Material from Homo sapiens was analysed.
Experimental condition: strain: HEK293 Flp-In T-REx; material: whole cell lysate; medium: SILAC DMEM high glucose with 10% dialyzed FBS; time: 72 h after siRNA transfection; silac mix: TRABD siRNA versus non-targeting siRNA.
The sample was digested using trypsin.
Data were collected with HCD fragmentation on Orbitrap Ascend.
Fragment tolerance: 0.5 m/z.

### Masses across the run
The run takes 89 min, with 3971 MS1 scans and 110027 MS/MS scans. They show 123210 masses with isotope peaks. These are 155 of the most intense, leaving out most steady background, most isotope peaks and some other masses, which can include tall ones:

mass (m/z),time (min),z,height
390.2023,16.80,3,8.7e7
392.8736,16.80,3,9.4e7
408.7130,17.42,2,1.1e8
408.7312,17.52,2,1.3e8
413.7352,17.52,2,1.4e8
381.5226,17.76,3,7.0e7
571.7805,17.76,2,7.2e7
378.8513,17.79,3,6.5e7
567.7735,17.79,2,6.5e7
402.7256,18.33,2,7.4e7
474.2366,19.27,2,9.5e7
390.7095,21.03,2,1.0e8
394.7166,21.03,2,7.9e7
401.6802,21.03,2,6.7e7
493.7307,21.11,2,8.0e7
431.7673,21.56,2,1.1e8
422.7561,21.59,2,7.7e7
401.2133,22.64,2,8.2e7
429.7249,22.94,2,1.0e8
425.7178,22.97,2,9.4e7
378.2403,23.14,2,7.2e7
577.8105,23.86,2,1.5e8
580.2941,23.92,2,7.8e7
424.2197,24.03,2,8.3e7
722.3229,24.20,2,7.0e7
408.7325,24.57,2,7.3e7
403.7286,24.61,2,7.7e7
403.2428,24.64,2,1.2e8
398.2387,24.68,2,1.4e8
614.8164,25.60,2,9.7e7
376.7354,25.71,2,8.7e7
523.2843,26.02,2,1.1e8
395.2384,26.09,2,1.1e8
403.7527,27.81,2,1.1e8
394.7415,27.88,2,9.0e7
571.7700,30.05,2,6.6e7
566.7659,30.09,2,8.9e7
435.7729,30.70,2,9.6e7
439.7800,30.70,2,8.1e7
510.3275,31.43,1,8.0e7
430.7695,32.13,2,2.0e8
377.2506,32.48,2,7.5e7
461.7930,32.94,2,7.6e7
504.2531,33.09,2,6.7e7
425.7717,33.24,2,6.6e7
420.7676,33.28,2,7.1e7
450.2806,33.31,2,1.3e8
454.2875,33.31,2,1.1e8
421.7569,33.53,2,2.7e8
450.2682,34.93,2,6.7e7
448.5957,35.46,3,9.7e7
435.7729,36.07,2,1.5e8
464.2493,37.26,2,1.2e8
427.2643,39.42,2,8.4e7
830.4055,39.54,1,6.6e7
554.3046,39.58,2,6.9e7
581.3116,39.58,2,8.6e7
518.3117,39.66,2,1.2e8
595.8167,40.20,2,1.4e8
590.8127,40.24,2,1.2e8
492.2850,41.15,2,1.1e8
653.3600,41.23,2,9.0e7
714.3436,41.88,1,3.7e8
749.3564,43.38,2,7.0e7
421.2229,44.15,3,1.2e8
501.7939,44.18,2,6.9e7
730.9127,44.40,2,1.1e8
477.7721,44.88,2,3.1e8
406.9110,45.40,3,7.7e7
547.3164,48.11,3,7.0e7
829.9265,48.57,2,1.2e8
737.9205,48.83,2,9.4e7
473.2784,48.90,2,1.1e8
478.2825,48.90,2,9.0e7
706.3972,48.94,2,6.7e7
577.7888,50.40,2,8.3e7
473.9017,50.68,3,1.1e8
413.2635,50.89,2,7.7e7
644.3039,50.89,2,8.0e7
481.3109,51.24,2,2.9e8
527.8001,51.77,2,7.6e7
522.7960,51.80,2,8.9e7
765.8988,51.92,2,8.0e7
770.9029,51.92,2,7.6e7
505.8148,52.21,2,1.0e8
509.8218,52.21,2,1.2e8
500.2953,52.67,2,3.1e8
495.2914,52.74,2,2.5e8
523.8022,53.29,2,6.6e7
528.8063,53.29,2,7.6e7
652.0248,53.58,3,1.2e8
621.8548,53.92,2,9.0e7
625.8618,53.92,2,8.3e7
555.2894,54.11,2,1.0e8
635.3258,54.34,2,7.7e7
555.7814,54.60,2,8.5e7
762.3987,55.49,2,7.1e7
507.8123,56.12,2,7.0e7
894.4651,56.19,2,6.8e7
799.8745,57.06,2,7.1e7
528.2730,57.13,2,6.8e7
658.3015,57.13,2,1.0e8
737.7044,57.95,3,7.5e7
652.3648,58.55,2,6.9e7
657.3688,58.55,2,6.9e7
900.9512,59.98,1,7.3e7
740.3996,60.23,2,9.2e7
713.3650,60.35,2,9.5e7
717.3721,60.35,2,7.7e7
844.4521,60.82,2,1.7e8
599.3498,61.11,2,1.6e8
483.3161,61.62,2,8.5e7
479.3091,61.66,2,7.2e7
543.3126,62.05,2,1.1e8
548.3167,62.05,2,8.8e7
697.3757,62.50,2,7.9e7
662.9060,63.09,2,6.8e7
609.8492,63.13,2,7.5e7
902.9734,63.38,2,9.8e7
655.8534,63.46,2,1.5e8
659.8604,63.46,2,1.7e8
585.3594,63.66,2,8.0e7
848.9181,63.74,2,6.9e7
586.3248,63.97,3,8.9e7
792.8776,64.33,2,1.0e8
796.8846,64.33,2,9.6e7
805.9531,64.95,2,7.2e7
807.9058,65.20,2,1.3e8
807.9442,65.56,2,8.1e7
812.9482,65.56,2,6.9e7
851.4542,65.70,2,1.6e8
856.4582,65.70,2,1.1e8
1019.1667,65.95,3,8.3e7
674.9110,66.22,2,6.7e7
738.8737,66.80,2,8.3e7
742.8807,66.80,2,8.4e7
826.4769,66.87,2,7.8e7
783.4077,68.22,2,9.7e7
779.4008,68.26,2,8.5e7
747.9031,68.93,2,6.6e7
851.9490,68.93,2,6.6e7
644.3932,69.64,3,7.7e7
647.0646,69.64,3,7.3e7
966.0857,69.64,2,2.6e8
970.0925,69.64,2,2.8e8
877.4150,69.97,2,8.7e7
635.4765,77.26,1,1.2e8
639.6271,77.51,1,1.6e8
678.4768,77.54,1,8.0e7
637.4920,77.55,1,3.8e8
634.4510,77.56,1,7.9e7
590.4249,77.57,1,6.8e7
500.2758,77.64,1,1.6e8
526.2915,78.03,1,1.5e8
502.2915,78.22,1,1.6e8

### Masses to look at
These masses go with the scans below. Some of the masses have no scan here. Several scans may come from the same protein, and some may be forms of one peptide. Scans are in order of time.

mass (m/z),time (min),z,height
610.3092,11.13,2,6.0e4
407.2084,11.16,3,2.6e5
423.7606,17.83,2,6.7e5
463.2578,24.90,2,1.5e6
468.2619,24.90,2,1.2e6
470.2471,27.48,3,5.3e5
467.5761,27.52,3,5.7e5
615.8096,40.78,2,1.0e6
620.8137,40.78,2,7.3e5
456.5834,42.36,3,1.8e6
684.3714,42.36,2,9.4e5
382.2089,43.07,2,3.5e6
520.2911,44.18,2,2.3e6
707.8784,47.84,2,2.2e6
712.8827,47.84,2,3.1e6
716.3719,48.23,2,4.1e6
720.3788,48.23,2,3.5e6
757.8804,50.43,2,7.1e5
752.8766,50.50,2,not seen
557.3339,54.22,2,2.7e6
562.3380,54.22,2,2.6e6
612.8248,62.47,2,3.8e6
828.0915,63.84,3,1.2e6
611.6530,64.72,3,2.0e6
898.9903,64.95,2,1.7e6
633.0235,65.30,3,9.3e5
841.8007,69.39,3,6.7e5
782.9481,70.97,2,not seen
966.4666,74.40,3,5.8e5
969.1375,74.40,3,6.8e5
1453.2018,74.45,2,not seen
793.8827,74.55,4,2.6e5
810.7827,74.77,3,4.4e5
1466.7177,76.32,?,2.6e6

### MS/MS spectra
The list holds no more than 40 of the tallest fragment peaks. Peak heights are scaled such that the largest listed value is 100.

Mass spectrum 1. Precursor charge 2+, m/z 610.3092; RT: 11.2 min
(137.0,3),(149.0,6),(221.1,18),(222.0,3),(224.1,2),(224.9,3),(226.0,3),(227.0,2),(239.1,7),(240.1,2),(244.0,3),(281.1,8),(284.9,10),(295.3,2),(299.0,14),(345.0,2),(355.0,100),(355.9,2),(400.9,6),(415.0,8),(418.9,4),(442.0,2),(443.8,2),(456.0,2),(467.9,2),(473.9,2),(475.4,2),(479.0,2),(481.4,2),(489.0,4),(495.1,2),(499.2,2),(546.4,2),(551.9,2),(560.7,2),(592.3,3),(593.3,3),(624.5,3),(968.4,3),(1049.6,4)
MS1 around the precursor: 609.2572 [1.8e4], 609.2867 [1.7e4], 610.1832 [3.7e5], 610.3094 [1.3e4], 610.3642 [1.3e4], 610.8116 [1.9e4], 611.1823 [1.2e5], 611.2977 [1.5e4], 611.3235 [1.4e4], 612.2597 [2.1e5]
Ranked matches:
  VADSSK(+8.01)GPDEAK(+8.01): 95%
Protein: Heterogeneous nuclear ribonucleoprotein Q (SYNCRIP, O60506)
Interpreted peaks: {"y3": 355.0, "b6^2": 299.0, "y8-18^2": 415.0, "y10": 1049.6, "y2": 226.0, "y6": 624.5, "y1-18": 137.0, "b5-18": 442.0, "y3 iso1": 355.9}

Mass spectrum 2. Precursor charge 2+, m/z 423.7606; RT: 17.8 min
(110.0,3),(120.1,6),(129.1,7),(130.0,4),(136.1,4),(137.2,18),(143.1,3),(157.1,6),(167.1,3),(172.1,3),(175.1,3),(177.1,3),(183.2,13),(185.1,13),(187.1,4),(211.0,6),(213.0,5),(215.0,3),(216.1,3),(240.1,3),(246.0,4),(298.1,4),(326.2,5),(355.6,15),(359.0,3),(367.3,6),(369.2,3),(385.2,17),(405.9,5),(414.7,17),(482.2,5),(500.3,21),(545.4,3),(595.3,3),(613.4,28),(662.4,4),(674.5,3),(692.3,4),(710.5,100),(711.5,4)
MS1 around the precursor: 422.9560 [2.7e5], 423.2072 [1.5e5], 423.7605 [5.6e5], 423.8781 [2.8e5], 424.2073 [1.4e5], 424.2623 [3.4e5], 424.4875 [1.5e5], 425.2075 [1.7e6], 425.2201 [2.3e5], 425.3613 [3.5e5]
Ranked matches:
  K(+8.01)PIDSLR(+10.01): 99%
Protein: Serine/arginine repetitive matrix protein 2 (SRRM2, Q9UQ35)
Interpreted peaks: {"y6": 710.5, "y5": 613.4, "y4": 500.3, "prec-18^2": 414.7, "y3": 385.2, "y6^2": 355.6, "y1": 185.1, "y3-18": 367.3, "y4-18": 482.2, "y6 iso1": 711.5, "y6-18": 692.3, "b6": 662.4, "b2-18": 216.1, "y1-18": 167.1, "y5-18": 595.3}

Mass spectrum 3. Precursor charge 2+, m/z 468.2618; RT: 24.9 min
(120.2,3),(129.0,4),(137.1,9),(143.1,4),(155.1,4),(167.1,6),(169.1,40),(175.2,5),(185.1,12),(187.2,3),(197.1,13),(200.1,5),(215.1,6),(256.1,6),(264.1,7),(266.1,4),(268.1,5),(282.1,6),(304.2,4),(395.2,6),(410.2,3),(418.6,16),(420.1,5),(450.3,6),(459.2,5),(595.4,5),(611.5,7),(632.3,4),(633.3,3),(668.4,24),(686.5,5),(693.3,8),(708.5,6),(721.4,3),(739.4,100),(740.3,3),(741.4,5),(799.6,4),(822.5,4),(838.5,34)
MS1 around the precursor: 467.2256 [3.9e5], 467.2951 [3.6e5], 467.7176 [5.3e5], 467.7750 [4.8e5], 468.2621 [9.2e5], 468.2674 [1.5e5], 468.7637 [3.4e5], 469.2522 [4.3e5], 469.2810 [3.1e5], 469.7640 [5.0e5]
Ranked matches:
  PVAGSELPR(+10.01): 99%
Protein: Thymidylate synthase (TYMS, P04818)
Interpreted peaks: {"y7": 739.4, "a2": 169.1, "y8": 838.5, "y6": 668.4, "b2": 197.1, "y1": 185.1, "y5": 611.5, "y2-18": 264.1, "y1-18": 167.1, "y3": 395.2, "y2": 282.1, "b3": 268.1, "prec-18^2": 459.2, "y7 iso1": 740.3, "y7-18": 721.4}

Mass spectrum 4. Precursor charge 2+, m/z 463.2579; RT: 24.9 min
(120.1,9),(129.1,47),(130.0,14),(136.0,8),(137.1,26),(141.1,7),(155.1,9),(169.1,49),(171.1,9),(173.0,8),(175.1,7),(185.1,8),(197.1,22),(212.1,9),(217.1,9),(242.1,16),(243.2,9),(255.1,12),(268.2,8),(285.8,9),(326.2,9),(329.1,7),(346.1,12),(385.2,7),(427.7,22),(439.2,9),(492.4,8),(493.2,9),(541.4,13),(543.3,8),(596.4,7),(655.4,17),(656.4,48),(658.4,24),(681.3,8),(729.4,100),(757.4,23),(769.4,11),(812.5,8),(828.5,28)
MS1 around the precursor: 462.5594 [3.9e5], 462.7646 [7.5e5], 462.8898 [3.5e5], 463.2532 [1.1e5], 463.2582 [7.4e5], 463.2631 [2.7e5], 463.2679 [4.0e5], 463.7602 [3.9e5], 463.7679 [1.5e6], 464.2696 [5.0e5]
Relative to scan 3, the neutral mass is about 10.01 Da lighter. The peaks in common include scan 3's b2 and b3. Moved by the same mass: scan 3's y1 to 175.1, y3 to 385.2, y6 to 658.4, y7 to 729.4, y8 to 828.5.
Ranked matches:
  PVAGSELPR: 99%
Protein: Thymidylate synthase (TYMS, P04818)
Interpreted peaks: {"y7": 729.4, "a2": 169.1, "y8": 828.5, "y6": 658.4, "b2": 197.1, "b6": 541.4, "y2-17": 255.1, "b3": 268.2, "y3": 385.2, "y1": 175.1}

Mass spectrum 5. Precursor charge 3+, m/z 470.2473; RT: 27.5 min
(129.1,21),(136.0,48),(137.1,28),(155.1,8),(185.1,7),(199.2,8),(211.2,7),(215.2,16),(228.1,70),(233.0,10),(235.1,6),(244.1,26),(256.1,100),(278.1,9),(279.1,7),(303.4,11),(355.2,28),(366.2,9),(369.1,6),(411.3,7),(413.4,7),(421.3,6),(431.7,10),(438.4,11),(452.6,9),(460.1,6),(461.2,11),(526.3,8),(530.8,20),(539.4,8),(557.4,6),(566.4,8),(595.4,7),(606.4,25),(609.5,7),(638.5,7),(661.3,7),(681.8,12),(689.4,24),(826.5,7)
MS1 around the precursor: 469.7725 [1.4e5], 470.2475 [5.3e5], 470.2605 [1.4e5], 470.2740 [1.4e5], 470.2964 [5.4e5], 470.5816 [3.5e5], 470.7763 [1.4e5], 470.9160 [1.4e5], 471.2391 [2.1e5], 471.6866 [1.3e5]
Ranked matches:
  YNAPTSHVTPSVK(+8.01): 99%
Protein: C-Jun-amino-terminal kinase-interacting protein 4 (SPAG9, O60271)
Interpreted peaks: {"immonium Y": 136.0, "y10^2": 530.8, "y4": 438.4, "y8^2": 431.7, "b2": 278.1, "y5": 539.4, "y1": 155.1, "y11^2": 566.4, "y6": 638.5, "y11-18^2": 557.4, "y4-17": 421.3}

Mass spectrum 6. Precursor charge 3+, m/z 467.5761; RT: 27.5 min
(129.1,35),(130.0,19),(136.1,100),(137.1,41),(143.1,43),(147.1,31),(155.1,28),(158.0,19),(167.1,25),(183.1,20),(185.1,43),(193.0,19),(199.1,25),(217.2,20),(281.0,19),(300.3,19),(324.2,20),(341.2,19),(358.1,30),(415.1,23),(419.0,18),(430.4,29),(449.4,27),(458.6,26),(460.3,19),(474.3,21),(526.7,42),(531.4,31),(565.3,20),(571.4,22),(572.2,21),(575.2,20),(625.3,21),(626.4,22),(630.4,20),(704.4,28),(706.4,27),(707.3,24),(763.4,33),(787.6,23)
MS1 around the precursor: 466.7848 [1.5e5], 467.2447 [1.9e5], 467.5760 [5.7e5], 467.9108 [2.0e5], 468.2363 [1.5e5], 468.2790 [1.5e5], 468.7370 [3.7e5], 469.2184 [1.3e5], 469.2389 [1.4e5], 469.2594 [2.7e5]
Compared with scan 5, the neutral mass is about 8.01 Da lighter. Shifted by that mass, divided by the ion's charge: scan 5's y1 to 147.1, y4 to 430.4, y5 to 531.4, y6 to 630.4, y10^2 to 526.7.
Ranked matches:
  YNAPTSHVTPSVK: 99%
Protein: C-Jun-amino-terminal kinase-interacting protein 4 (SPAG9, O60271)
Interpreted peaks: {"immonium Y": 136.1, "y10^2": 526.7, "y1-18": 129.1, "y1": 147.1, "y5": 531.4, "y4": 430.4, "y6": 630.4}

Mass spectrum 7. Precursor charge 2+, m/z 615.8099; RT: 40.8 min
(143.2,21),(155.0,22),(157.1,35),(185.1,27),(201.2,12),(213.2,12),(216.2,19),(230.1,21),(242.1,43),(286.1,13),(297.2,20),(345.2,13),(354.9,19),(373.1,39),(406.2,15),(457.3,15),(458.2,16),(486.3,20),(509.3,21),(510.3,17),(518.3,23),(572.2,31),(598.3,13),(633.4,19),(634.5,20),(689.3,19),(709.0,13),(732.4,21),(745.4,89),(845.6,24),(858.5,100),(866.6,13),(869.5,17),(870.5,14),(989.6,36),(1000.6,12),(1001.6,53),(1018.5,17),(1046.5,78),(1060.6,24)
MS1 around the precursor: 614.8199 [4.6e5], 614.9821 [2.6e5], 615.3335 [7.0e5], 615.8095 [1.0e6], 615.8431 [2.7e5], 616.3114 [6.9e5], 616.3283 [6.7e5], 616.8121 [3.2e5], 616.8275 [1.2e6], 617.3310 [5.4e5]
Ranked matches:
  SPGMLEPLGSSR: 99%
Protein: Serine/arginine repetitive matrix protein 2 (SRRM2, Q9UQ35)
Interpreted peaks: {"y8": 858.5, "y7": 745.4, "y10": 1046.5, "b3": 242.1, "b4": 373.1, "y9": 989.6, "a2": 157.1, "y11^2": 572.2, "b2": 185.1, "b5": 486.3, "a5": 458.2, "y4": 406.2, "y6-18": 598.3, "a4": 345.2}

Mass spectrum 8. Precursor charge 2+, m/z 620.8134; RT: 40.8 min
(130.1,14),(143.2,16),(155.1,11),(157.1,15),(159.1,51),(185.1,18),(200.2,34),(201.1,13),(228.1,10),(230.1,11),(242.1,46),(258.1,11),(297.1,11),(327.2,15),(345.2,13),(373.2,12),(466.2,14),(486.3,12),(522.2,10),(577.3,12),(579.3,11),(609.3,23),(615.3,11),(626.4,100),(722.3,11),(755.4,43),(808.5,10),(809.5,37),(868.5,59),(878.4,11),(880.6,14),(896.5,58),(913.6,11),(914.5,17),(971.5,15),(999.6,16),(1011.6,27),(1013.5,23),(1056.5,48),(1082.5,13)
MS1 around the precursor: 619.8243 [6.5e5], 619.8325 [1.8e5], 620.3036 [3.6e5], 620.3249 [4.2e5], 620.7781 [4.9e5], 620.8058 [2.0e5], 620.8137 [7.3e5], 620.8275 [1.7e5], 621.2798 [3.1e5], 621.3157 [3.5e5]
Relative to scan 7, the neutral mass is about 10.01 Da heavier. Recurring here: that scan's b3, b4 and b5. Moved by the same mass, divided by the ion's charge: that scan's y7 to 755.4, y8 to 868.5, y9 to 999.6, y10 to 1056.5, y11^2 to 577.3.
Ranked matches:
  SPGMLEPLGSSR(+10.01): 99%
Protein: Serine/arginine repetitive matrix protein 2 (SRRM2, Q9UQ35)
Interpreted peaks: {"y6": 626.4, "y8": 868.5, "y10": 1056.5, "b3": 242.1, "y7": 755.4, "y6-17": 609.3, "b2 or y1": 185.1, "y9": 999.6, "a2": 157.1, "a4": 345.2, "y11^2": 577.3, "b4": 373.2, "b5": 486.3, "b6": 615.3}

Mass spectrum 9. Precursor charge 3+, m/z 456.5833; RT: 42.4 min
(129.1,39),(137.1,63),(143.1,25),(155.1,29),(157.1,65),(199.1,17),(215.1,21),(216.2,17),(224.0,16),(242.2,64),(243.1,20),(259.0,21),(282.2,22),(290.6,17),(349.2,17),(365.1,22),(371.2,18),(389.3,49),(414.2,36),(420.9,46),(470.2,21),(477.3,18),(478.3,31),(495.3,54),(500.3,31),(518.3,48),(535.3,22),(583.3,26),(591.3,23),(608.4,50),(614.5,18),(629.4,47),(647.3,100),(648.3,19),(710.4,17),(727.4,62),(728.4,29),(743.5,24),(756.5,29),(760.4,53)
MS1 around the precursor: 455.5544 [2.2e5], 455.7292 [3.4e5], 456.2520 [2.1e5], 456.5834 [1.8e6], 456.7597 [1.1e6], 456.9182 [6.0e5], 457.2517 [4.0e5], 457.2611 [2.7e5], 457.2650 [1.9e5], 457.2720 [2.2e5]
Ranked matches:
  TK(+8.01)EQILEEFSK(+8.01): 99%
Protein: Heterogeneous nuclear ribonucleoprotein Q (SYNCRIP, O60506)
Interpreted peaks: {"y5": 647.3, "y2": 242.2, "y1-18": 137.1, "b4": 495.3, "y6": 760.4, "b5": 608.4, "y3": 389.3, "y4": 518.3, "y1": 155.1, "b5-17": 591.3, "y5 iso1": 648.3, "y3-18": 371.2, "b4-18": 477.3, "b3-18": 349.2}

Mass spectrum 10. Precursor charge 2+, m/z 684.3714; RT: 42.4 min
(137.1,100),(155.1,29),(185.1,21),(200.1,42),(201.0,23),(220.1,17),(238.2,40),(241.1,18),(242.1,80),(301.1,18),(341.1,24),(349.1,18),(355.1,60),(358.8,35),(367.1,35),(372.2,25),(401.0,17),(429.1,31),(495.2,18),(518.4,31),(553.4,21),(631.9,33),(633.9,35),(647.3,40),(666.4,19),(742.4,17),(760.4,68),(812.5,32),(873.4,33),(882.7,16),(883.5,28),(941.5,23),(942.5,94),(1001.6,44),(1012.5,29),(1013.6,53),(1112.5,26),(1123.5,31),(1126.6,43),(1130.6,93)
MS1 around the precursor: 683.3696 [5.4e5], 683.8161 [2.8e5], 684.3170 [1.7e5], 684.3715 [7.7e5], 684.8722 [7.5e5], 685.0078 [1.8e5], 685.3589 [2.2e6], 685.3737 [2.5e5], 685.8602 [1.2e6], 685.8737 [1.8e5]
Same neutral mass as scan 9, at another charge and at about the same time. The peaks in common include that scan's b4, y1, y2, y4, y5 and y6.
Ranked matches:
  TK(+8.01)EQILEEFSK(+8.01): 99%
Protein: Heterogeneous nuclear ribonucleoprotein Q (SYNCRIP, O60506)
Interpreted peaks: {"y1-18": 137.1, "y9": 1130.6, "y2": 242.1, "y6": 760.4, "y8": 1001.6, "b9": 1126.6, "b2": 238.2, "y5": 647.3, "b3": 367.1, "y10^2": 633.9, "y7": 873.4, "y4": 518.4, "y1": 155.1, "y9-18": 1112.5, "y3-17": 372.2, "b3-18": 349.1, "b4": 495.2, "b2-18": 220.1, "y6-18": 742.4}

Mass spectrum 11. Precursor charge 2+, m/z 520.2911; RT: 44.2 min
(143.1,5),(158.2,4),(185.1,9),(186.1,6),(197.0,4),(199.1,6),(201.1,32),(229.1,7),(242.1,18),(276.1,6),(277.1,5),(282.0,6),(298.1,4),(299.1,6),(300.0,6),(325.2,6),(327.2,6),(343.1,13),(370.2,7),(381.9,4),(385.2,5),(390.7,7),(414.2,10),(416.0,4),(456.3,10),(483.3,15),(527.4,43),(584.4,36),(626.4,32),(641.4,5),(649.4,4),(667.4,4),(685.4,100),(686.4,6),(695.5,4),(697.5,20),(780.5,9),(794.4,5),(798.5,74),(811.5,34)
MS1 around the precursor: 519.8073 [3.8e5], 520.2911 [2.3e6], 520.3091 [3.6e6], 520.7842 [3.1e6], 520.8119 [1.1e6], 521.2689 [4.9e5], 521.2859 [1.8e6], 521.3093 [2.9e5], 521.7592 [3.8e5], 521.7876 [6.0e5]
Ranked matches:
  DINAVAASLR(+10.01): 99%
Protein: eIF5-mimic protein 2 (BZW1, Q7L1Q6)
Interpreted peaks: {"y5": 527.4, "b6": 584.4, "y8": 811.5, "y6": 626.4, "a2": 201.1, "y7": 697.5, "b3": 343.1, "y4": 456.3, "b4": 414.2, "y1": 185.1, "b2": 229.1, "b3-18": 325.2, "y8-17": 794.4, "y3": 385.2, "y2": 298.1}

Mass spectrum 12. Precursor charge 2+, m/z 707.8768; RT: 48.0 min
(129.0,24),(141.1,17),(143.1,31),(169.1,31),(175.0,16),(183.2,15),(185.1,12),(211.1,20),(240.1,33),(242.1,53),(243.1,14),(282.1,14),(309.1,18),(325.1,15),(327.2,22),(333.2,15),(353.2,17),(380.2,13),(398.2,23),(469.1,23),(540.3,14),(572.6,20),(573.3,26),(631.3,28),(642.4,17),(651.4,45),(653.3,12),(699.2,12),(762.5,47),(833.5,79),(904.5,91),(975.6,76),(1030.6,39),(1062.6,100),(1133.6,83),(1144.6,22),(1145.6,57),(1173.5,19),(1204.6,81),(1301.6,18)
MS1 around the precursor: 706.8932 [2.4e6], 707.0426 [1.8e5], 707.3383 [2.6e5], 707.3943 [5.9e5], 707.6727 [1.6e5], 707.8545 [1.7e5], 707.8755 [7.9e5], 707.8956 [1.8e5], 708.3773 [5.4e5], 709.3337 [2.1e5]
Ranked matches:
  IPAASAAAMNLASAR: 99%
Protein: Serine/arginine repetitive matrix protein 2 (SRRM2, Q9UQ35)
Interpreted peaks: {"y11": 1062.6, "y9": 904.5, "y12": 1133.6, "y13": 1204.6, "y8": 833.5, "y10": 975.6, "y7": 762.5, "y14^2": 651.4, "y6": 631.3, "b2": 211.1, "y14": 1301.6, "b4": 353.2, "y14-18^2": 642.4, "a2": 183.2, "y3": 333.2, "b3": 282.1, "prec-18^2": 699.2, "b8": 653.3}

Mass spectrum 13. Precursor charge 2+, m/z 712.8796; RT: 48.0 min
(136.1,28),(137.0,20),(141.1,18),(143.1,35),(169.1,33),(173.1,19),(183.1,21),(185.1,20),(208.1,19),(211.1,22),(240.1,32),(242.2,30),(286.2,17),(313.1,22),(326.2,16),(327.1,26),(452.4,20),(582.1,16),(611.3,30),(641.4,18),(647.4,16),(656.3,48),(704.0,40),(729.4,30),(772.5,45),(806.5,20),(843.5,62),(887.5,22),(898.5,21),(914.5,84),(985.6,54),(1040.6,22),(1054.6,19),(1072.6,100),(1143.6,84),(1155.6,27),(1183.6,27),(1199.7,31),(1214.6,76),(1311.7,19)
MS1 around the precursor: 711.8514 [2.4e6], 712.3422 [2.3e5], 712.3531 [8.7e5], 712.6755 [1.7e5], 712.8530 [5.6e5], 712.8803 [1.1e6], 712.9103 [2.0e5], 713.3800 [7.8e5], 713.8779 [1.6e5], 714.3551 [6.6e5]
Relative to scan 12, the neutral mass is about 10.01 Da heavier. The peaks in common include scan 12's b2. Shifted by that mass: scan 12's y6 to 641.4, y7 to 772.5, y8 to 843.5, y9 to 914.5, y10 to 985.6.
Ranked matches:
  IPAASAAAMNLASAR(+10.01): 99%
Protein: Serine/arginine repetitive matrix protein 2 (SRRM2, Q9UQ35)
Interpreted peaks: {"y11": 1072.6, "y9": 914.5, "y12": 1143.6, "y13": 1214.6, "y8": 843.5, "y10": 985.6, "y14^2": 656.3, "y7": 772.5, "prec-18^2": 704.0, "b2": 211.1, "b10": 898.5, "a2": 183.1, "y1": 185.1, "y11-18": 1054.6, "y14": 1311.7, "y6": 641.4, "y14-18^2": 647.4, "y3-17": 326.2}

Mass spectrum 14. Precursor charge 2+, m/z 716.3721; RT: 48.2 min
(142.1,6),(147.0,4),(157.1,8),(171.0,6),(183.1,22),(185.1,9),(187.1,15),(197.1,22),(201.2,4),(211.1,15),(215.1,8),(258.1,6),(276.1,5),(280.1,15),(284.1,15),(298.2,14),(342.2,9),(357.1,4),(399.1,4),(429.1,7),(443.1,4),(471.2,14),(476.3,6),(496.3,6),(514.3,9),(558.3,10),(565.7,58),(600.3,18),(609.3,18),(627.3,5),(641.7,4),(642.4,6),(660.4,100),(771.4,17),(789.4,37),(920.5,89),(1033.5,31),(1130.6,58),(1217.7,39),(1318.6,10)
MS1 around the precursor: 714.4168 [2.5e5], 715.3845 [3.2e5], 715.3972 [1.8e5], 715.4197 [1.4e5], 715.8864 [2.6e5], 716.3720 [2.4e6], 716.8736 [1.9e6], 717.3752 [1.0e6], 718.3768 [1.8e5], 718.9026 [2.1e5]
Ranked matches:
  ITSPLMEPSSIEK: 99%
Protein: Proteasome subunit alpha type-5 (PSMA5, P28066)
Interpreted peaks: {"y6": 660.4, "y8": 920.5, "y10^2": 565.7, "y10": 1130.6, "y11": 1217.7, "y7": 789.4, "y9": 1033.5, "b2-18": 197.1, "y11-18^2": 600.3, "y11^2": 609.3, "y7-18": 771.4, "b3-18": 284.1, "a2": 187.1, "y12": 1318.6, "b2": 215.1, "y6-18": 642.4, "y2-18": 258.1, "y4": 476.3, "y2": 276.1, "b4": 399.1, "y1": 147.0}

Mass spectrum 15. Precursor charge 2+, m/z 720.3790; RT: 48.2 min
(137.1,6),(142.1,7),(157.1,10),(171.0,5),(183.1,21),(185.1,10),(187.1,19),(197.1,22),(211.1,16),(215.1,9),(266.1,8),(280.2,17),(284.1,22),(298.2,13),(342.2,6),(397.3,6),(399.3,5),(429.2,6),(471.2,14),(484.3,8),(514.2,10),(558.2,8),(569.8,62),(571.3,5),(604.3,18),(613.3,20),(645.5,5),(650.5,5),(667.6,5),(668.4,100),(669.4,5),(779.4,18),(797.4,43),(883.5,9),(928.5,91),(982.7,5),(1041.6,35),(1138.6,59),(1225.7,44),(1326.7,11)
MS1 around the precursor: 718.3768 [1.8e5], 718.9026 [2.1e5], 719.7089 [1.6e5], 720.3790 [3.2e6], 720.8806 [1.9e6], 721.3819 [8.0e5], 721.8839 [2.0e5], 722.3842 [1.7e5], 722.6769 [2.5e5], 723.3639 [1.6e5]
Compared with scan 14, this peptide measures about 8.01 Da heavier. Shared peaks include that scan's b2 and b4. Shifted by that mass: that scan's y4 to 484.3, y6 to 668.4, y7 to 797.4, y8 to 928.5, y9 to 1041.6.
Ranked matches:
  ITSPLMEPSSIEK(+8.01): 99%
Protein: Proteasome subunit alpha type-5 (PSMA5, P28066)
Interpreted peaks: {"y6": 668.4, "y8": 928.5, "y10^2": 569.8, "y10": 1138.6, "y11": 1225.7, "y7": 797.4, "y9": 1041.6, "b2-18": 197.1, "b3-18 or y2": 284.1, "y11^2": 613.3, "a2": 187.1, "y7-18": 779.4, "y11-18^2": 604.3, "y12": 1326.7, "b2": 215.1, "y4": 484.3, "y2-18": 266.1, "y1-18": 137.1, "y3": 397.3, "y5": 571.3, "y6-18": 650.5, "b4": 399.3, "y6 iso1": 669.4}

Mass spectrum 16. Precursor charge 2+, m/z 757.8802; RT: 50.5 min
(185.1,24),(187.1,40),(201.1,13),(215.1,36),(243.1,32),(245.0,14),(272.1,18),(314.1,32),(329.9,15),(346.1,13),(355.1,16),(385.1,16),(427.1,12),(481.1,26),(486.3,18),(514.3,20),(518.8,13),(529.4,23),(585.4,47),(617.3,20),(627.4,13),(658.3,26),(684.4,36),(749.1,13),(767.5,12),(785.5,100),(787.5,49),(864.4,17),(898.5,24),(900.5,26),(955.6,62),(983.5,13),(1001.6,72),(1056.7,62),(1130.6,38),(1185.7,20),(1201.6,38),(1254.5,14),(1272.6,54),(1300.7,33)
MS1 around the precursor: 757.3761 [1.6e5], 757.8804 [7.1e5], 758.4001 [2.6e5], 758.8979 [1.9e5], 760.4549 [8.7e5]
Ranked matches:
  DVDETGITVASLER(+10.01): 99%
Protein: Zinc finger CCCH domain-containing protein 15 (ZC3H15, Q8WU90)
Interpreted peaks: {"y7": 785.5, "b10": 1001.6, "y10": 1056.7, "y9": 955.6, "y5": 585.4, "a2": 187.1, "b12": 1201.6, "b2": 215.1, "y6": 684.4, "y12": 1300.7, "y2": 314.1, "y1": 185.1, "y8": 898.5, "b6": 617.3, "y11": 1185.7, "y4": 514.3, "prec-18^2": 749.1, "b10-18": 983.5, "y7-18": 767.5}

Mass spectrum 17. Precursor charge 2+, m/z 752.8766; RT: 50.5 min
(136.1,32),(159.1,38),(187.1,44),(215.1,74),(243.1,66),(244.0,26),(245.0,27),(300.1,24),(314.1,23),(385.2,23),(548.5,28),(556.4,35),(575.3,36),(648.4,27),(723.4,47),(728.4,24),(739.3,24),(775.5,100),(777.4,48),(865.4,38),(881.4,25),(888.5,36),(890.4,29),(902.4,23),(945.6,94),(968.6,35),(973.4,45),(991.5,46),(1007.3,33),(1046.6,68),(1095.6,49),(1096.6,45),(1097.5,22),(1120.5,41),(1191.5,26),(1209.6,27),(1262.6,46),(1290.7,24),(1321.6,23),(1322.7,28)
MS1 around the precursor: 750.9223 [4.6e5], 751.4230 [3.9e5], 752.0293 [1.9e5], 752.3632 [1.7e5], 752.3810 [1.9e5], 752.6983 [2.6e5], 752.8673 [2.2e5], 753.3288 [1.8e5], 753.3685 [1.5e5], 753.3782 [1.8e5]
Relative to scan 16, this peptide measures about 10.01 Da lighter. The peaks in common include that scan's b2. Moved by the same mass: scan 16's y5 to 575.3, y7 to 775.5, y8 to 888.5, y9 to 945.6, y10 to 1046.6.
Ranked matches:
  DVDETGITVASLER: 90%
Protein: Zinc finger CCCH domain-containing protein 15 (ZC3H15, Q8WU90)
Interpreted peaks: {"y7": 775.5, "y9": 945.6, "b2": 215.1, "y10": 1046.6, "a2": 187.1, "y8": 888.5, "y5": 575.3, "y12": 1290.7, "a9": 902.4}

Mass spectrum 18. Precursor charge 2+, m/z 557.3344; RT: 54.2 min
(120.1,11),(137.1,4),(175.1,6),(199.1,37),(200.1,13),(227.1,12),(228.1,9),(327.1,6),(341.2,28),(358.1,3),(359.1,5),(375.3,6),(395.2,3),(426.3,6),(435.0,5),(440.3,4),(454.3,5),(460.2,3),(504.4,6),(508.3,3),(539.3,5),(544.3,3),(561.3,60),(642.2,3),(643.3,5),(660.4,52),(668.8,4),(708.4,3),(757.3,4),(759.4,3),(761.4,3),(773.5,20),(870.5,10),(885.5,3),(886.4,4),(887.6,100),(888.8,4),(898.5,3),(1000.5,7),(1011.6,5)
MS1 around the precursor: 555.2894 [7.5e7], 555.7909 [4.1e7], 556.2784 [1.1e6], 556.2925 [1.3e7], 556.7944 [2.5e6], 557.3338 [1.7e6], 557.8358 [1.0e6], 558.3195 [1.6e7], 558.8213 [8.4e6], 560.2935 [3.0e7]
Ranked matches:
  LINLVGESLR: 99%
Protein: Large proline-rich protein BAG6 (BAG6, P46379)
Interpreted peaks: {"y8": 887.6, "y5": 561.3, "y6": 660.4, "a2": 199.1, "b3": 341.2, "y7": 773.5, "b2": 227.1, "y8-17": 870.5, "y9": 1000.5, "y3": 375.3, "y4": 504.4, "y1": 175.1, "a4": 426.3, "b4": 454.3, "y6-17": 643.3, "y5-17": 544.3}

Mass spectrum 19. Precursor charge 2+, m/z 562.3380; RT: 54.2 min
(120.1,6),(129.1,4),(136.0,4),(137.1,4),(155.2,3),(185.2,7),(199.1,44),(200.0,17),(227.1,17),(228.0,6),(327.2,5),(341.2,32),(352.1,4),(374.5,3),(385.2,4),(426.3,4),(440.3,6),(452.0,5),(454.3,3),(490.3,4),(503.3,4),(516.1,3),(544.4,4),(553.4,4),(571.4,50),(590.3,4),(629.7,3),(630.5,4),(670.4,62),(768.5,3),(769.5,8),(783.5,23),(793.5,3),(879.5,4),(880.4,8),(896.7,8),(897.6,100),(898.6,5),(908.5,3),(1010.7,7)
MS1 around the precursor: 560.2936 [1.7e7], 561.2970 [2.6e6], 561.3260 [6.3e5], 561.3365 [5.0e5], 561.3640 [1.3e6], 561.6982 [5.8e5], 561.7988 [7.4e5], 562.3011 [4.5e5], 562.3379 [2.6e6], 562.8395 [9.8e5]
Against scan 18, the neutral mass is about 10.01 Da heavier. The peaks in common include that scan's b2, b3 and b4. Shifted by that mass: scan 18's y1 to 185.2, y3 to 385.2, y5 to 571.4, y6 to 670.4, y7 to 783.5.
Ranked matches:
  LINLVGESLR(+10.01): 99%
Protein: Large proline-rich protein BAG6 (BAG6, P46379)
Interpreted peaks: {"y8": 897.6, "y6": 670.4, "y5": 571.4, "a2": 199.1, "b3": 341.2, "y7": 783.5, "b2": 227.1, "y8-17": 880.4, "y1": 185.2, "y9": 1010.7, "y8 iso1": 898.6, "y8-18": 879.5, "a4": 426.3, "y3": 385.2, "b4": 454.3}

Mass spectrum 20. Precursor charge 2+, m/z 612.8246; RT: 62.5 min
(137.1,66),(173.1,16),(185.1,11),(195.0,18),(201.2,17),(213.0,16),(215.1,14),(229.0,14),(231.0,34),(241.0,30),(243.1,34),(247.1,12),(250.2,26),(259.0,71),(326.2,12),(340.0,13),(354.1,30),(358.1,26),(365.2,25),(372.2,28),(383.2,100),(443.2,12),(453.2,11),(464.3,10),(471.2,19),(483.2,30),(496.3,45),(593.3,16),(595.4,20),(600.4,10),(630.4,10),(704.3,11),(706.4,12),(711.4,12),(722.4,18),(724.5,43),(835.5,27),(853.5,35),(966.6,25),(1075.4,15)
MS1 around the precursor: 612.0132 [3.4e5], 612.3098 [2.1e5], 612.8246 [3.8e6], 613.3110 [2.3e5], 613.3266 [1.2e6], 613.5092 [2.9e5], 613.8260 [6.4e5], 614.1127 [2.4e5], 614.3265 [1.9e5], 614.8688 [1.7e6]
Ranked matches:
  EELEEVIK(+8.01)DI: 99%
Protein: Proteasome subunit alpha type-5 (PSMA5, P28066)
Interpreted peaks: {"y3": 383.2, "b2": 259.0, "y4": 496.3, "y6": 724.5, "y7": 853.5, "a2": 231.0, "b2-18": 241.0, "b4-18": 483.2, "b3-18": 354.1, "b3": 372.2, "y7-18": 835.5, "y8": 966.6, "y5": 595.4, "b9-18": 1075.4, "y2-18": 229.0, "y2": 247.1, "b6-18": 711.4, "y6-18": 706.4, "b5": 630.4}

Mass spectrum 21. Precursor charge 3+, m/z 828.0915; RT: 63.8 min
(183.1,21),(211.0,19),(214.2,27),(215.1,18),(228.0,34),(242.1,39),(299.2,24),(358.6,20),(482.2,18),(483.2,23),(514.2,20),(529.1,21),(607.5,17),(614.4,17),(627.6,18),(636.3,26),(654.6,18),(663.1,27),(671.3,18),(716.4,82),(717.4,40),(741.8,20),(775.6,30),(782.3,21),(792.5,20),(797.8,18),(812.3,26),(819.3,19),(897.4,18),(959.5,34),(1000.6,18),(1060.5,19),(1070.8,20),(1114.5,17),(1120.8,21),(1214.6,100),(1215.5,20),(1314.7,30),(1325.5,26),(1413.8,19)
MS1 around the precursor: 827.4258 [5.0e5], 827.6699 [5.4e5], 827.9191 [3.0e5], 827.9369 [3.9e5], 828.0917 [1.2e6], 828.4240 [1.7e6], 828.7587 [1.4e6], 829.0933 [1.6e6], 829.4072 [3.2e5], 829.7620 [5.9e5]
Ranked matches:
  LNATNIELATVQPGQNFHMFTK(+8.01): 90%
Protein: Proteasome subunit alpha type-5 (PSMA5, P28066)
Interpreted peaks: {"y10": 1214.6, "b2": 228.0, "b15^2": 775.6, "b3": 299.2, "y10 iso1": 1215.5, "b5": 514.2, "b2-17": 211.0, "y8": 1060.5, "b17-18^2": 897.4, "y5": 671.3, "b20^2": 1114.5}

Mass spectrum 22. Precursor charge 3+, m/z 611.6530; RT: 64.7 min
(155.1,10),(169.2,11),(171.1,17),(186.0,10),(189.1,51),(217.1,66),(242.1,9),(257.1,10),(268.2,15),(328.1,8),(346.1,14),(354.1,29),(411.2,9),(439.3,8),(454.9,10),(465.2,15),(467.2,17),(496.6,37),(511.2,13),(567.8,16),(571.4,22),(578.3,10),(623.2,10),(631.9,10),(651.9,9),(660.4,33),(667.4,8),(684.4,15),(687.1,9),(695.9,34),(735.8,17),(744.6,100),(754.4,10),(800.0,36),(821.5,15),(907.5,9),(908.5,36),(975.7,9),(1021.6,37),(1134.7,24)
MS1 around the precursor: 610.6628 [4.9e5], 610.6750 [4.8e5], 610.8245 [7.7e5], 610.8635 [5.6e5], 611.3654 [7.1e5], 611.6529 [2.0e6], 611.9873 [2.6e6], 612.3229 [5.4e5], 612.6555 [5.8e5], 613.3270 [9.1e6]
Ranked matches:
  SEEPAGQILSHLSSELK(+8.01): 99%
Protein: Serine/arginine repetitive matrix protein 2 (SRRM2, Q9UQ35)
Interpreted peaks: {"y14^2": 744.6, "b2": 217.1, "a2": 189.1, "y9": 1021.6, "y14^3": 496.6, "y8": 908.5, "y15-18^2": 800.0, "y13^2": 695.9, "y12^2": 660.4, "y10": 1134.7, "y5": 571.4, "y4-17": 467.2, "y10^2": 567.8, "y6": 684.4, "y2": 268.2, "y7": 821.5, "b3": 346.1, "y9^2": 511.2, "y8^2": 454.9, "y11^2 or b12^2": 631.9, "y1": 155.1, "y7^2": 411.2, "y13-18^2": 687.1, "y6-17": 667.4, "b3-18": 328.1}

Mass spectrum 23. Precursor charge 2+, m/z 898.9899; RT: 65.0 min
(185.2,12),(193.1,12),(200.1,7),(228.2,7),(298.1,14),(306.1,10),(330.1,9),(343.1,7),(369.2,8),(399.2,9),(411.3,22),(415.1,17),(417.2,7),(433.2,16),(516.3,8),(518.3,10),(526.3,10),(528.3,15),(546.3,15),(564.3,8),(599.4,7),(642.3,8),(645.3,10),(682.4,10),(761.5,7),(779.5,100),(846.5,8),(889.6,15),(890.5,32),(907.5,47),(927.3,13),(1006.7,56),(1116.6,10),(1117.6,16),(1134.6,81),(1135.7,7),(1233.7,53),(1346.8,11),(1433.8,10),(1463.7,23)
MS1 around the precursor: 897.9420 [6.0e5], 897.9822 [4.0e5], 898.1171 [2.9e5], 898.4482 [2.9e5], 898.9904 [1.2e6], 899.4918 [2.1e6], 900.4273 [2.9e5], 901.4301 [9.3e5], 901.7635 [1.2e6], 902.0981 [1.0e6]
Ranked matches:
  ESFSLVQVQPGVDIIR(+10.01): 99%
Protein: Large proline-rich protein BAG6 (BAG6, P46379)
Interpreted peaks: {"y7": 779.5, "y10": 1134.6, "y9": 1006.7, "y11": 1233.7, "y8": 907.5, "y3": 411.3, "y10-17": 1117.6, "b4-18": 433.2, "b5-18": 546.3, "y2": 298.1, "y1": 185.2, "y12": 1346.8, "b6-18": 645.3, "y10-18": 1116.6, "y13": 1433.8, "y6": 682.4, "y4": 526.3, "b5": 564.3, "b2-17": 200.1, "y10 iso1": 1135.7, "y7-18": 761.5}

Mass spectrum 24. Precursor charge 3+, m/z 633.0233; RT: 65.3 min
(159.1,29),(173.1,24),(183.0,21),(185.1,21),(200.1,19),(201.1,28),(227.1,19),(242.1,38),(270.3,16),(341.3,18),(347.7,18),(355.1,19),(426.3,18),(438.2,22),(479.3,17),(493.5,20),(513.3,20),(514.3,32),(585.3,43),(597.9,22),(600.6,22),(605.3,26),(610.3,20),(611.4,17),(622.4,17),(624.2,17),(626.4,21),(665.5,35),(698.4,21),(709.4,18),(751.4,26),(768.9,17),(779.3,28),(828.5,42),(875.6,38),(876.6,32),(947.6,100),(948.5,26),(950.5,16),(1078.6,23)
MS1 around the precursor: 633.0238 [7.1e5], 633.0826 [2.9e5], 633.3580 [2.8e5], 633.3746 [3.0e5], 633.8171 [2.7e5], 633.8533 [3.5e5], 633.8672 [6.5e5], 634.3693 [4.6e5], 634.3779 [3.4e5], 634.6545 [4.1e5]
Ranked matches:
  LQVVLEHMPVGPDAILR(+10.01): 99%
Protein: Large proline-rich protein BAG6 (BAG6, P46379)
Interpreted peaks: {"y9": 947.6, "y15^2": 828.5, "b2": 242.1, "y14^2": 779.3, "y9 iso1": 948.5, "y7": 751.4, "y10": 1078.6, "y1": 185.1, "y8^2": 426.3, "y6^2": 347.7, "b3": 341.3, "b8": 950.5}

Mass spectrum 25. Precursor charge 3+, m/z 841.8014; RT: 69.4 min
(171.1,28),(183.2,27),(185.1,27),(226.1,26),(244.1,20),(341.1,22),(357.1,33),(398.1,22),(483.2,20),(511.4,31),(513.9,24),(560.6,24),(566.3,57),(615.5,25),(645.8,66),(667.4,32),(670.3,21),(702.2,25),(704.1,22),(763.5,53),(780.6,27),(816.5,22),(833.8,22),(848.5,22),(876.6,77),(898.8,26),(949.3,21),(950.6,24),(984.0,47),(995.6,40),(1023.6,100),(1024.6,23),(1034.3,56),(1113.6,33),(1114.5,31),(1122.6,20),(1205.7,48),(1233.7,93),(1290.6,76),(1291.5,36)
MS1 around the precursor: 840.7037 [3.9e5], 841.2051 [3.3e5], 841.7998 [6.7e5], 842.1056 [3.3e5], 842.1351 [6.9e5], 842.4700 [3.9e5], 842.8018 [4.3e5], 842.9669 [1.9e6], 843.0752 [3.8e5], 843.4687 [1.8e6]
Ranked matches:
  ER(+10.01)PISLGIFPLPAGDGLLTPDAQK(+8.01): 90%
Protein: C-Jun-amino-terminal kinase-interacting protein 4 (SPAG9, O60271)
Interpreted peaks: {"b9": 1023.6, "b11": 1233.7, "b8": 876.6, "y13": 1290.6, "y13^2": 645.8, "y5": 566.3, "b7": 763.5, "a11": 1205.7, "a9": 995.6, "y13 iso1": 1291.5, "y6": 667.4, "y7": 780.6, "y14^2": 702.2, "y9": 950.6, "b9 iso1": 1024.6, "a8": 848.5, "y11": 1122.6}

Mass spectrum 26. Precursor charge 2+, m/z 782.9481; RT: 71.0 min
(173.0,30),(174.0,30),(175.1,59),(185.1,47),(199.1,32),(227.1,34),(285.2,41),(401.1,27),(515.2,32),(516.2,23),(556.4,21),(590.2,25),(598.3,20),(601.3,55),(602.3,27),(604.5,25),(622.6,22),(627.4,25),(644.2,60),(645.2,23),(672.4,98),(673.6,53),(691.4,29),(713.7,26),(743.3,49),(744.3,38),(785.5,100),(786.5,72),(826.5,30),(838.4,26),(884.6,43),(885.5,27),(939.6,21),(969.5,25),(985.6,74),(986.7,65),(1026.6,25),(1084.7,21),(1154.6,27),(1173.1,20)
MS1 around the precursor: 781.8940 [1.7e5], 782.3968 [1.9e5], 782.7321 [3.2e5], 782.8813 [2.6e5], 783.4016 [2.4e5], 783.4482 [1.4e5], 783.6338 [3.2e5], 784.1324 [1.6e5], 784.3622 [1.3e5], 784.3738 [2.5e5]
Ranked matches:
  IALLQSLLDDANLR(+10.01): 90%
Protein: Protein Hook homolog 3 (HOOK3, Q86VS8)
Interpreted peaks: {"y1 or b2": 185.1, "y7": 826.5, "y10": 1154.6, "y9": 1026.6, "y8": 939.6, "y5": 598.3}

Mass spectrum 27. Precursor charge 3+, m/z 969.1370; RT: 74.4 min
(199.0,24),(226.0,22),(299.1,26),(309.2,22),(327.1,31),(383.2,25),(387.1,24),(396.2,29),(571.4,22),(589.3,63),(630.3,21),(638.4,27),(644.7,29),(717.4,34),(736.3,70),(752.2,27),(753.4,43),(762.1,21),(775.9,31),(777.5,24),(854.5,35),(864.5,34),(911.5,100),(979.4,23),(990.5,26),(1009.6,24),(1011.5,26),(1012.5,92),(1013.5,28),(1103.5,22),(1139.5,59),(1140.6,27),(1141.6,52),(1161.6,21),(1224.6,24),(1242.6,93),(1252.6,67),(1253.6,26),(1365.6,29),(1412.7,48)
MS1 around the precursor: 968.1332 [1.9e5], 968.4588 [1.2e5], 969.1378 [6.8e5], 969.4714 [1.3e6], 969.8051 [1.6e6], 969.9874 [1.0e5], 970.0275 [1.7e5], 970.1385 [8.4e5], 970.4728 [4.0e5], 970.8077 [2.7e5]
Ranked matches:
  FDPTQFQDC(+57.02)IIQGLTETGTDLEAVAK(+8.01): 99%
Protein: eIF5-mimic protein 2 (BZW1, Q7L1Q6)
Interpreted peaks: {"y9": 911.5, "y12": 1242.6, "y10": 1012.5, "b6": 736.3, "b10": 1252.6, "b5": 589.3, "b9": 1139.5, "y11": 1141.6, "y14": 1412.7, "y7": 753.4, "y8": 854.5, "b7": 864.5, "b13^2": 775.9, "b11": 1365.6, "y4": 396.2, "y10 iso1": 1013.5, "y6": 638.4, "b9 iso1": 1140.6, "b10 iso1": 1253.6, "y12-18 or a10": 1224.6, "b8": 979.4, "y11^2 or b5-18": 571.4, "y2": 226.0, "y15-18^2": 762.1}

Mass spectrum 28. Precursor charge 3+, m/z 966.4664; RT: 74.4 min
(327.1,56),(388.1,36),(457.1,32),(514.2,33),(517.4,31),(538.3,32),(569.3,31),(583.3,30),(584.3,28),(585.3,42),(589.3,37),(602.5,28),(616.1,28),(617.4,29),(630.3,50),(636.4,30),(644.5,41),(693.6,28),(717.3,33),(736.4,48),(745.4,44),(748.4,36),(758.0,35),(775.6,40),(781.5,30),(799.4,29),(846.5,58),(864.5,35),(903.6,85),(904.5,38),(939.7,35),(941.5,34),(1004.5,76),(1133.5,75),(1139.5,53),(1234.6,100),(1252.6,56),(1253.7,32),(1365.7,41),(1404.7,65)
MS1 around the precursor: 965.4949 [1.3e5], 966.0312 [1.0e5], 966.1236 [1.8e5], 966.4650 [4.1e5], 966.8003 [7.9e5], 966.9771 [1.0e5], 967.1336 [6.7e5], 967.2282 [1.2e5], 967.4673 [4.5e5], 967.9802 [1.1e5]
Relative to scan 27, this peptide measures about 8.01 Da lighter. Recurring here: that scan's b5, b6, b7, b9, b10 and b11. Moved by the same mass: scan 27's y4 to 388.1, y6 to 630.3, y7 to 745.4, y8 to 846.5, y9 to 903.6.
Ranked matches:
  FDPTQFQDC(+57.02)IIQGLTETGTDLEAVAK: 99%
Protein: eIF5-mimic protein 2 (BZW1, Q7L1Q6)
Interpreted peaks: {"y12": 1234.6, "y9": 903.6, "y10": 1004.5, "y11": 1133.5, "y14": 1404.7, "y8": 846.5, "b10": 1252.6, "b9": 1139.5, "y6": 630.3, "b6": 736.4, "y7": 745.4, "b11": 1365.7, "y9 iso1": 904.5, "b5": 589.3, "y4": 388.1, "b7": 864.5, "b10 iso1": 1253.7, "y5": 517.4}

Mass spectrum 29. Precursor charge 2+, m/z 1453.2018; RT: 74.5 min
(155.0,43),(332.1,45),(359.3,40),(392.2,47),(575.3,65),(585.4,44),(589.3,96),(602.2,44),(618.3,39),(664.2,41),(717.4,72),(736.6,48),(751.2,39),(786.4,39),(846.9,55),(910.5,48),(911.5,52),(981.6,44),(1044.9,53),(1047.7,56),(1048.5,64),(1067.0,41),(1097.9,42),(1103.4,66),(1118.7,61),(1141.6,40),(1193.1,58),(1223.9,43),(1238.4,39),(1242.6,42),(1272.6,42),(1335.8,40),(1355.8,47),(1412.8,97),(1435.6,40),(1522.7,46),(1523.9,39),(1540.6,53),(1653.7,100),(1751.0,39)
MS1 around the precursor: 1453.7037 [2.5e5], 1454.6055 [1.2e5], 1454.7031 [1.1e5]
The same neutral mass as scan 27, at another charge and at about the same time. The peaks in common include scan 27's b5, y9, y11, y12 and y14.
Ranked matches:
  FDPTQFQDC(+57.02)IIQGLTETGTDLEAVAK(+8.01): 90%
Protein: eIF5-mimic protein 2 (BZW1, Q7L1Q6)
Interpreted peaks: {"y16": 1653.7, "y14": 1412.8, "b5": 589.3, "y15": 1540.6, "y9": 911.5, "y13": 1355.8, "a3": 332.1, "y1": 155.0, "y12": 1242.6, "y11": 1141.6}

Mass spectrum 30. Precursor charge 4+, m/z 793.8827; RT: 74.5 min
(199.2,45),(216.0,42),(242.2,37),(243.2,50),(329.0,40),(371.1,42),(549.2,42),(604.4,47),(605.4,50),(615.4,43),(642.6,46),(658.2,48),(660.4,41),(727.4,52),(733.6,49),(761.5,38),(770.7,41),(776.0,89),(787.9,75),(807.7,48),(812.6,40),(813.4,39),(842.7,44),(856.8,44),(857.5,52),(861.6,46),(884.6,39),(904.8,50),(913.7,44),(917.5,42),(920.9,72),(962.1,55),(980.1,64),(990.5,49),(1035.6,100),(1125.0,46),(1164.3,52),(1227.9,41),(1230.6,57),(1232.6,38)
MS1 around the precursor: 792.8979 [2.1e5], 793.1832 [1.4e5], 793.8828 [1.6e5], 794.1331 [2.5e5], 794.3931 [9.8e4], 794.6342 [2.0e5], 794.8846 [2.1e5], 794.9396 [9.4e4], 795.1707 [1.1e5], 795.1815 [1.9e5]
Ranked matches:
  TNLEFLQEQFNSIAAHVLHC(+57.02)TDSGFGAR(+10.01): 90%
Protein: Large proline-rich protein BAG6 (BAG6, P46379)
Interpreted peaks: {"y19^2": 1035.6, "y11": 1230.6, "y18^2": 962.1, "y21^2": 1164.3, "b5": 605.4, "y20^3": 733.6, "y6": 604.4, "y16^2": 861.6, "b2": 216.0, "b21^2": 1227.9}

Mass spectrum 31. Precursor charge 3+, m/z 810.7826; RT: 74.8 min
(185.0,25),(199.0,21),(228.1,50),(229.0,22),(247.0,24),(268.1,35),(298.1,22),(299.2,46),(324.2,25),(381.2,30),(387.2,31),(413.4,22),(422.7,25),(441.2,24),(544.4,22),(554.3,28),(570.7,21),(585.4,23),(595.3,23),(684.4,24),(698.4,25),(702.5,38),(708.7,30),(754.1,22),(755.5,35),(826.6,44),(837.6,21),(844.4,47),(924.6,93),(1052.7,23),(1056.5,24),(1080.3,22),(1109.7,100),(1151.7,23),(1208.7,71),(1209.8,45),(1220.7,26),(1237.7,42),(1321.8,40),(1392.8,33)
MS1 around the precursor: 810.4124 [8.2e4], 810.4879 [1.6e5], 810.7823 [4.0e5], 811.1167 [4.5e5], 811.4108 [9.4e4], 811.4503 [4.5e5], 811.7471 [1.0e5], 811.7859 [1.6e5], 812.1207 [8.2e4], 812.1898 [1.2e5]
Ranked matches:
  QYSPLLAAFTTQGQSELTLLLK(+8.01): 99%
Protein: eIF5-mimic protein 2 (BZW1, Q7L1Q6)
Interpreted peaks: {"y10": 1109.7, "y8": 924.6, "b8": 844.4, "y11": 1237.7, "b12": 1321.8, "b6": 702.5, "y2": 268.1, "y3": 381.2, "y6": 708.7, "y11-17": 1220.7, "b8^2": 422.7, "b6-18": 684.4, "y5": 595.3, "y9": 1052.7, "y21^2": 1151.7, "y5^2": 298.1, "b14^2": 754.1, "y7": 837.6}

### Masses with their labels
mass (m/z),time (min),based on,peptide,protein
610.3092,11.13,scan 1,VADSSK(+8.01)GPDEAK(+8.01),SYNCRIP
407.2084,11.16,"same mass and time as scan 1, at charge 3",VADSSK(+8.01)GPDEAK(+8.01),SYNCRIP
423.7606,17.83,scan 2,K(+8.01)PIDSLR(+10.01),SRRM2
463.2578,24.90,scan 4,PVAGSELPR,TYMS
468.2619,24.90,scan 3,PVAGSELPR(+10.01),TYMS
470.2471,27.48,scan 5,YNAPTSHVTPSVK(+8.01),SPAG9
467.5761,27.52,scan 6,YNAPTSHVTPSVK,SPAG9
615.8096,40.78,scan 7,SPGMLEPLGSSR,SRRM2
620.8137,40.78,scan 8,SPGMLEPLGSSR(+10.01),SRRM2
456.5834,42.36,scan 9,TK(+8.01)EQILEEFSK(+8.01),SYNCRIP
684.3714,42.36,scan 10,TK(+8.01)EQILEEFSK(+8.01),SYNCRIP
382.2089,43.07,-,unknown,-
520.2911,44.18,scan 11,DINAVAASLR(+10.01),BZW1
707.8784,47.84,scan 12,IPAASAAAMNLASAR,SRRM2
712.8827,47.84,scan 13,IPAASAAAMNLASAR(+10.01),SRRM2
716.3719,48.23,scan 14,ITSPLMEPSSIEK,PSMA5
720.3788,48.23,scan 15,ITSPLMEPSSIEK(+8.01),PSMA5
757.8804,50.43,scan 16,DVDETGITVASLER(+10.01),ZC3H15
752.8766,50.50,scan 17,DVDETGITVASLER,ZC3H15
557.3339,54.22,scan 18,LINLVGESLR,BAG6
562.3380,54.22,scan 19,LINLVGESLR(+10.01),BAG6
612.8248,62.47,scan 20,EELEEVIK(+8.01)DI,PSMA5
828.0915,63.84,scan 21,LNATNIELATVQPGQNFHMFTK(+8.01),PSMA5
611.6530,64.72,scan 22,SEEPAGQILSHLSSELK(+8.01),SRRM2
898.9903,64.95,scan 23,ESFSLVQVQPGVDIIR(+10.01),BAG6
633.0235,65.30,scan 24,LQVVLEHMPVGPDAILR(+10.01),BAG6
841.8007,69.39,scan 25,ER(+10.01)PISLGIFPLPAGDGLLTPDAQK(+8.01),SPAG9
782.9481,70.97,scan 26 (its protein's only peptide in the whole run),IALLQSLLDDANLR(+10.01),HOOK3 (rests on one peptide)
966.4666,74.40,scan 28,FDPTQFQDC(+57.02)IIQGLTETGTDLEAVAK,BZW1
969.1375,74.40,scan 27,FDPTQFQDC(+57.02)IIQGLTETGTDLEAVAK(+8.01),BZW1
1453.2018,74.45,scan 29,FDPTQFQDC(+57.02)IIQGLTETGTDLEAVAK(+8.01),BZW1
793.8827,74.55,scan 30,TNLEFLQEQFNSIAAHVLHC(+57.02)TDSGFGAR(+10.01),BAG6
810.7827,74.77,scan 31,QYSPLLAAFTTQGQSELTLLLK(+8.01),BZW1
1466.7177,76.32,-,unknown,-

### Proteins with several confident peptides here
- Scans 1, 9 and 10: 2 peptides of Heterogeneous nuclear ribonucleoprotein Q (SYNCRIP, O60506). These scans cover residues 112-123 and 255-265 of its 623 residues.
- Scans 2, 7, 8, 12, 13 and 22: 4 peptides of Serine/arginine repetitive matrix protein 2 (SRRM2, Q9UQ35). These scans cover residues 1245-1261, 2132-2143, 2232-2246 and 2680-2686 of its 2752 residues.
- Scans 5, 6 and 25: 2 peptides of C-Jun-amino-terminal kinase-interacting protein 4 (SPAG9, O60271). These scans cover residues 199-222 and 578-590 of its 1321 residues.
- Scans 11, 27, 28, 29 and 31: 3 peptides of eIF5-mimic protein 2 (BZW1, Q7L1Q6). These scans cover residues 27-52, 198-207 and 323-344 of its 419 residues.
- Scans 14, 15, 20 and 21: 3 peptides of Proteasome subunit alpha type-5 (PSMA5, P28066). These scans cover residues 54-66 and 210-241 of its 241 residues.
- Scans 18, 19, 23, 24 and 30: 4 peptides of Large proline-rich protein BAG6 (BAG6, P46379). These scans cover residues 322-331, 821-864 and 922-938 of its 1132 residues.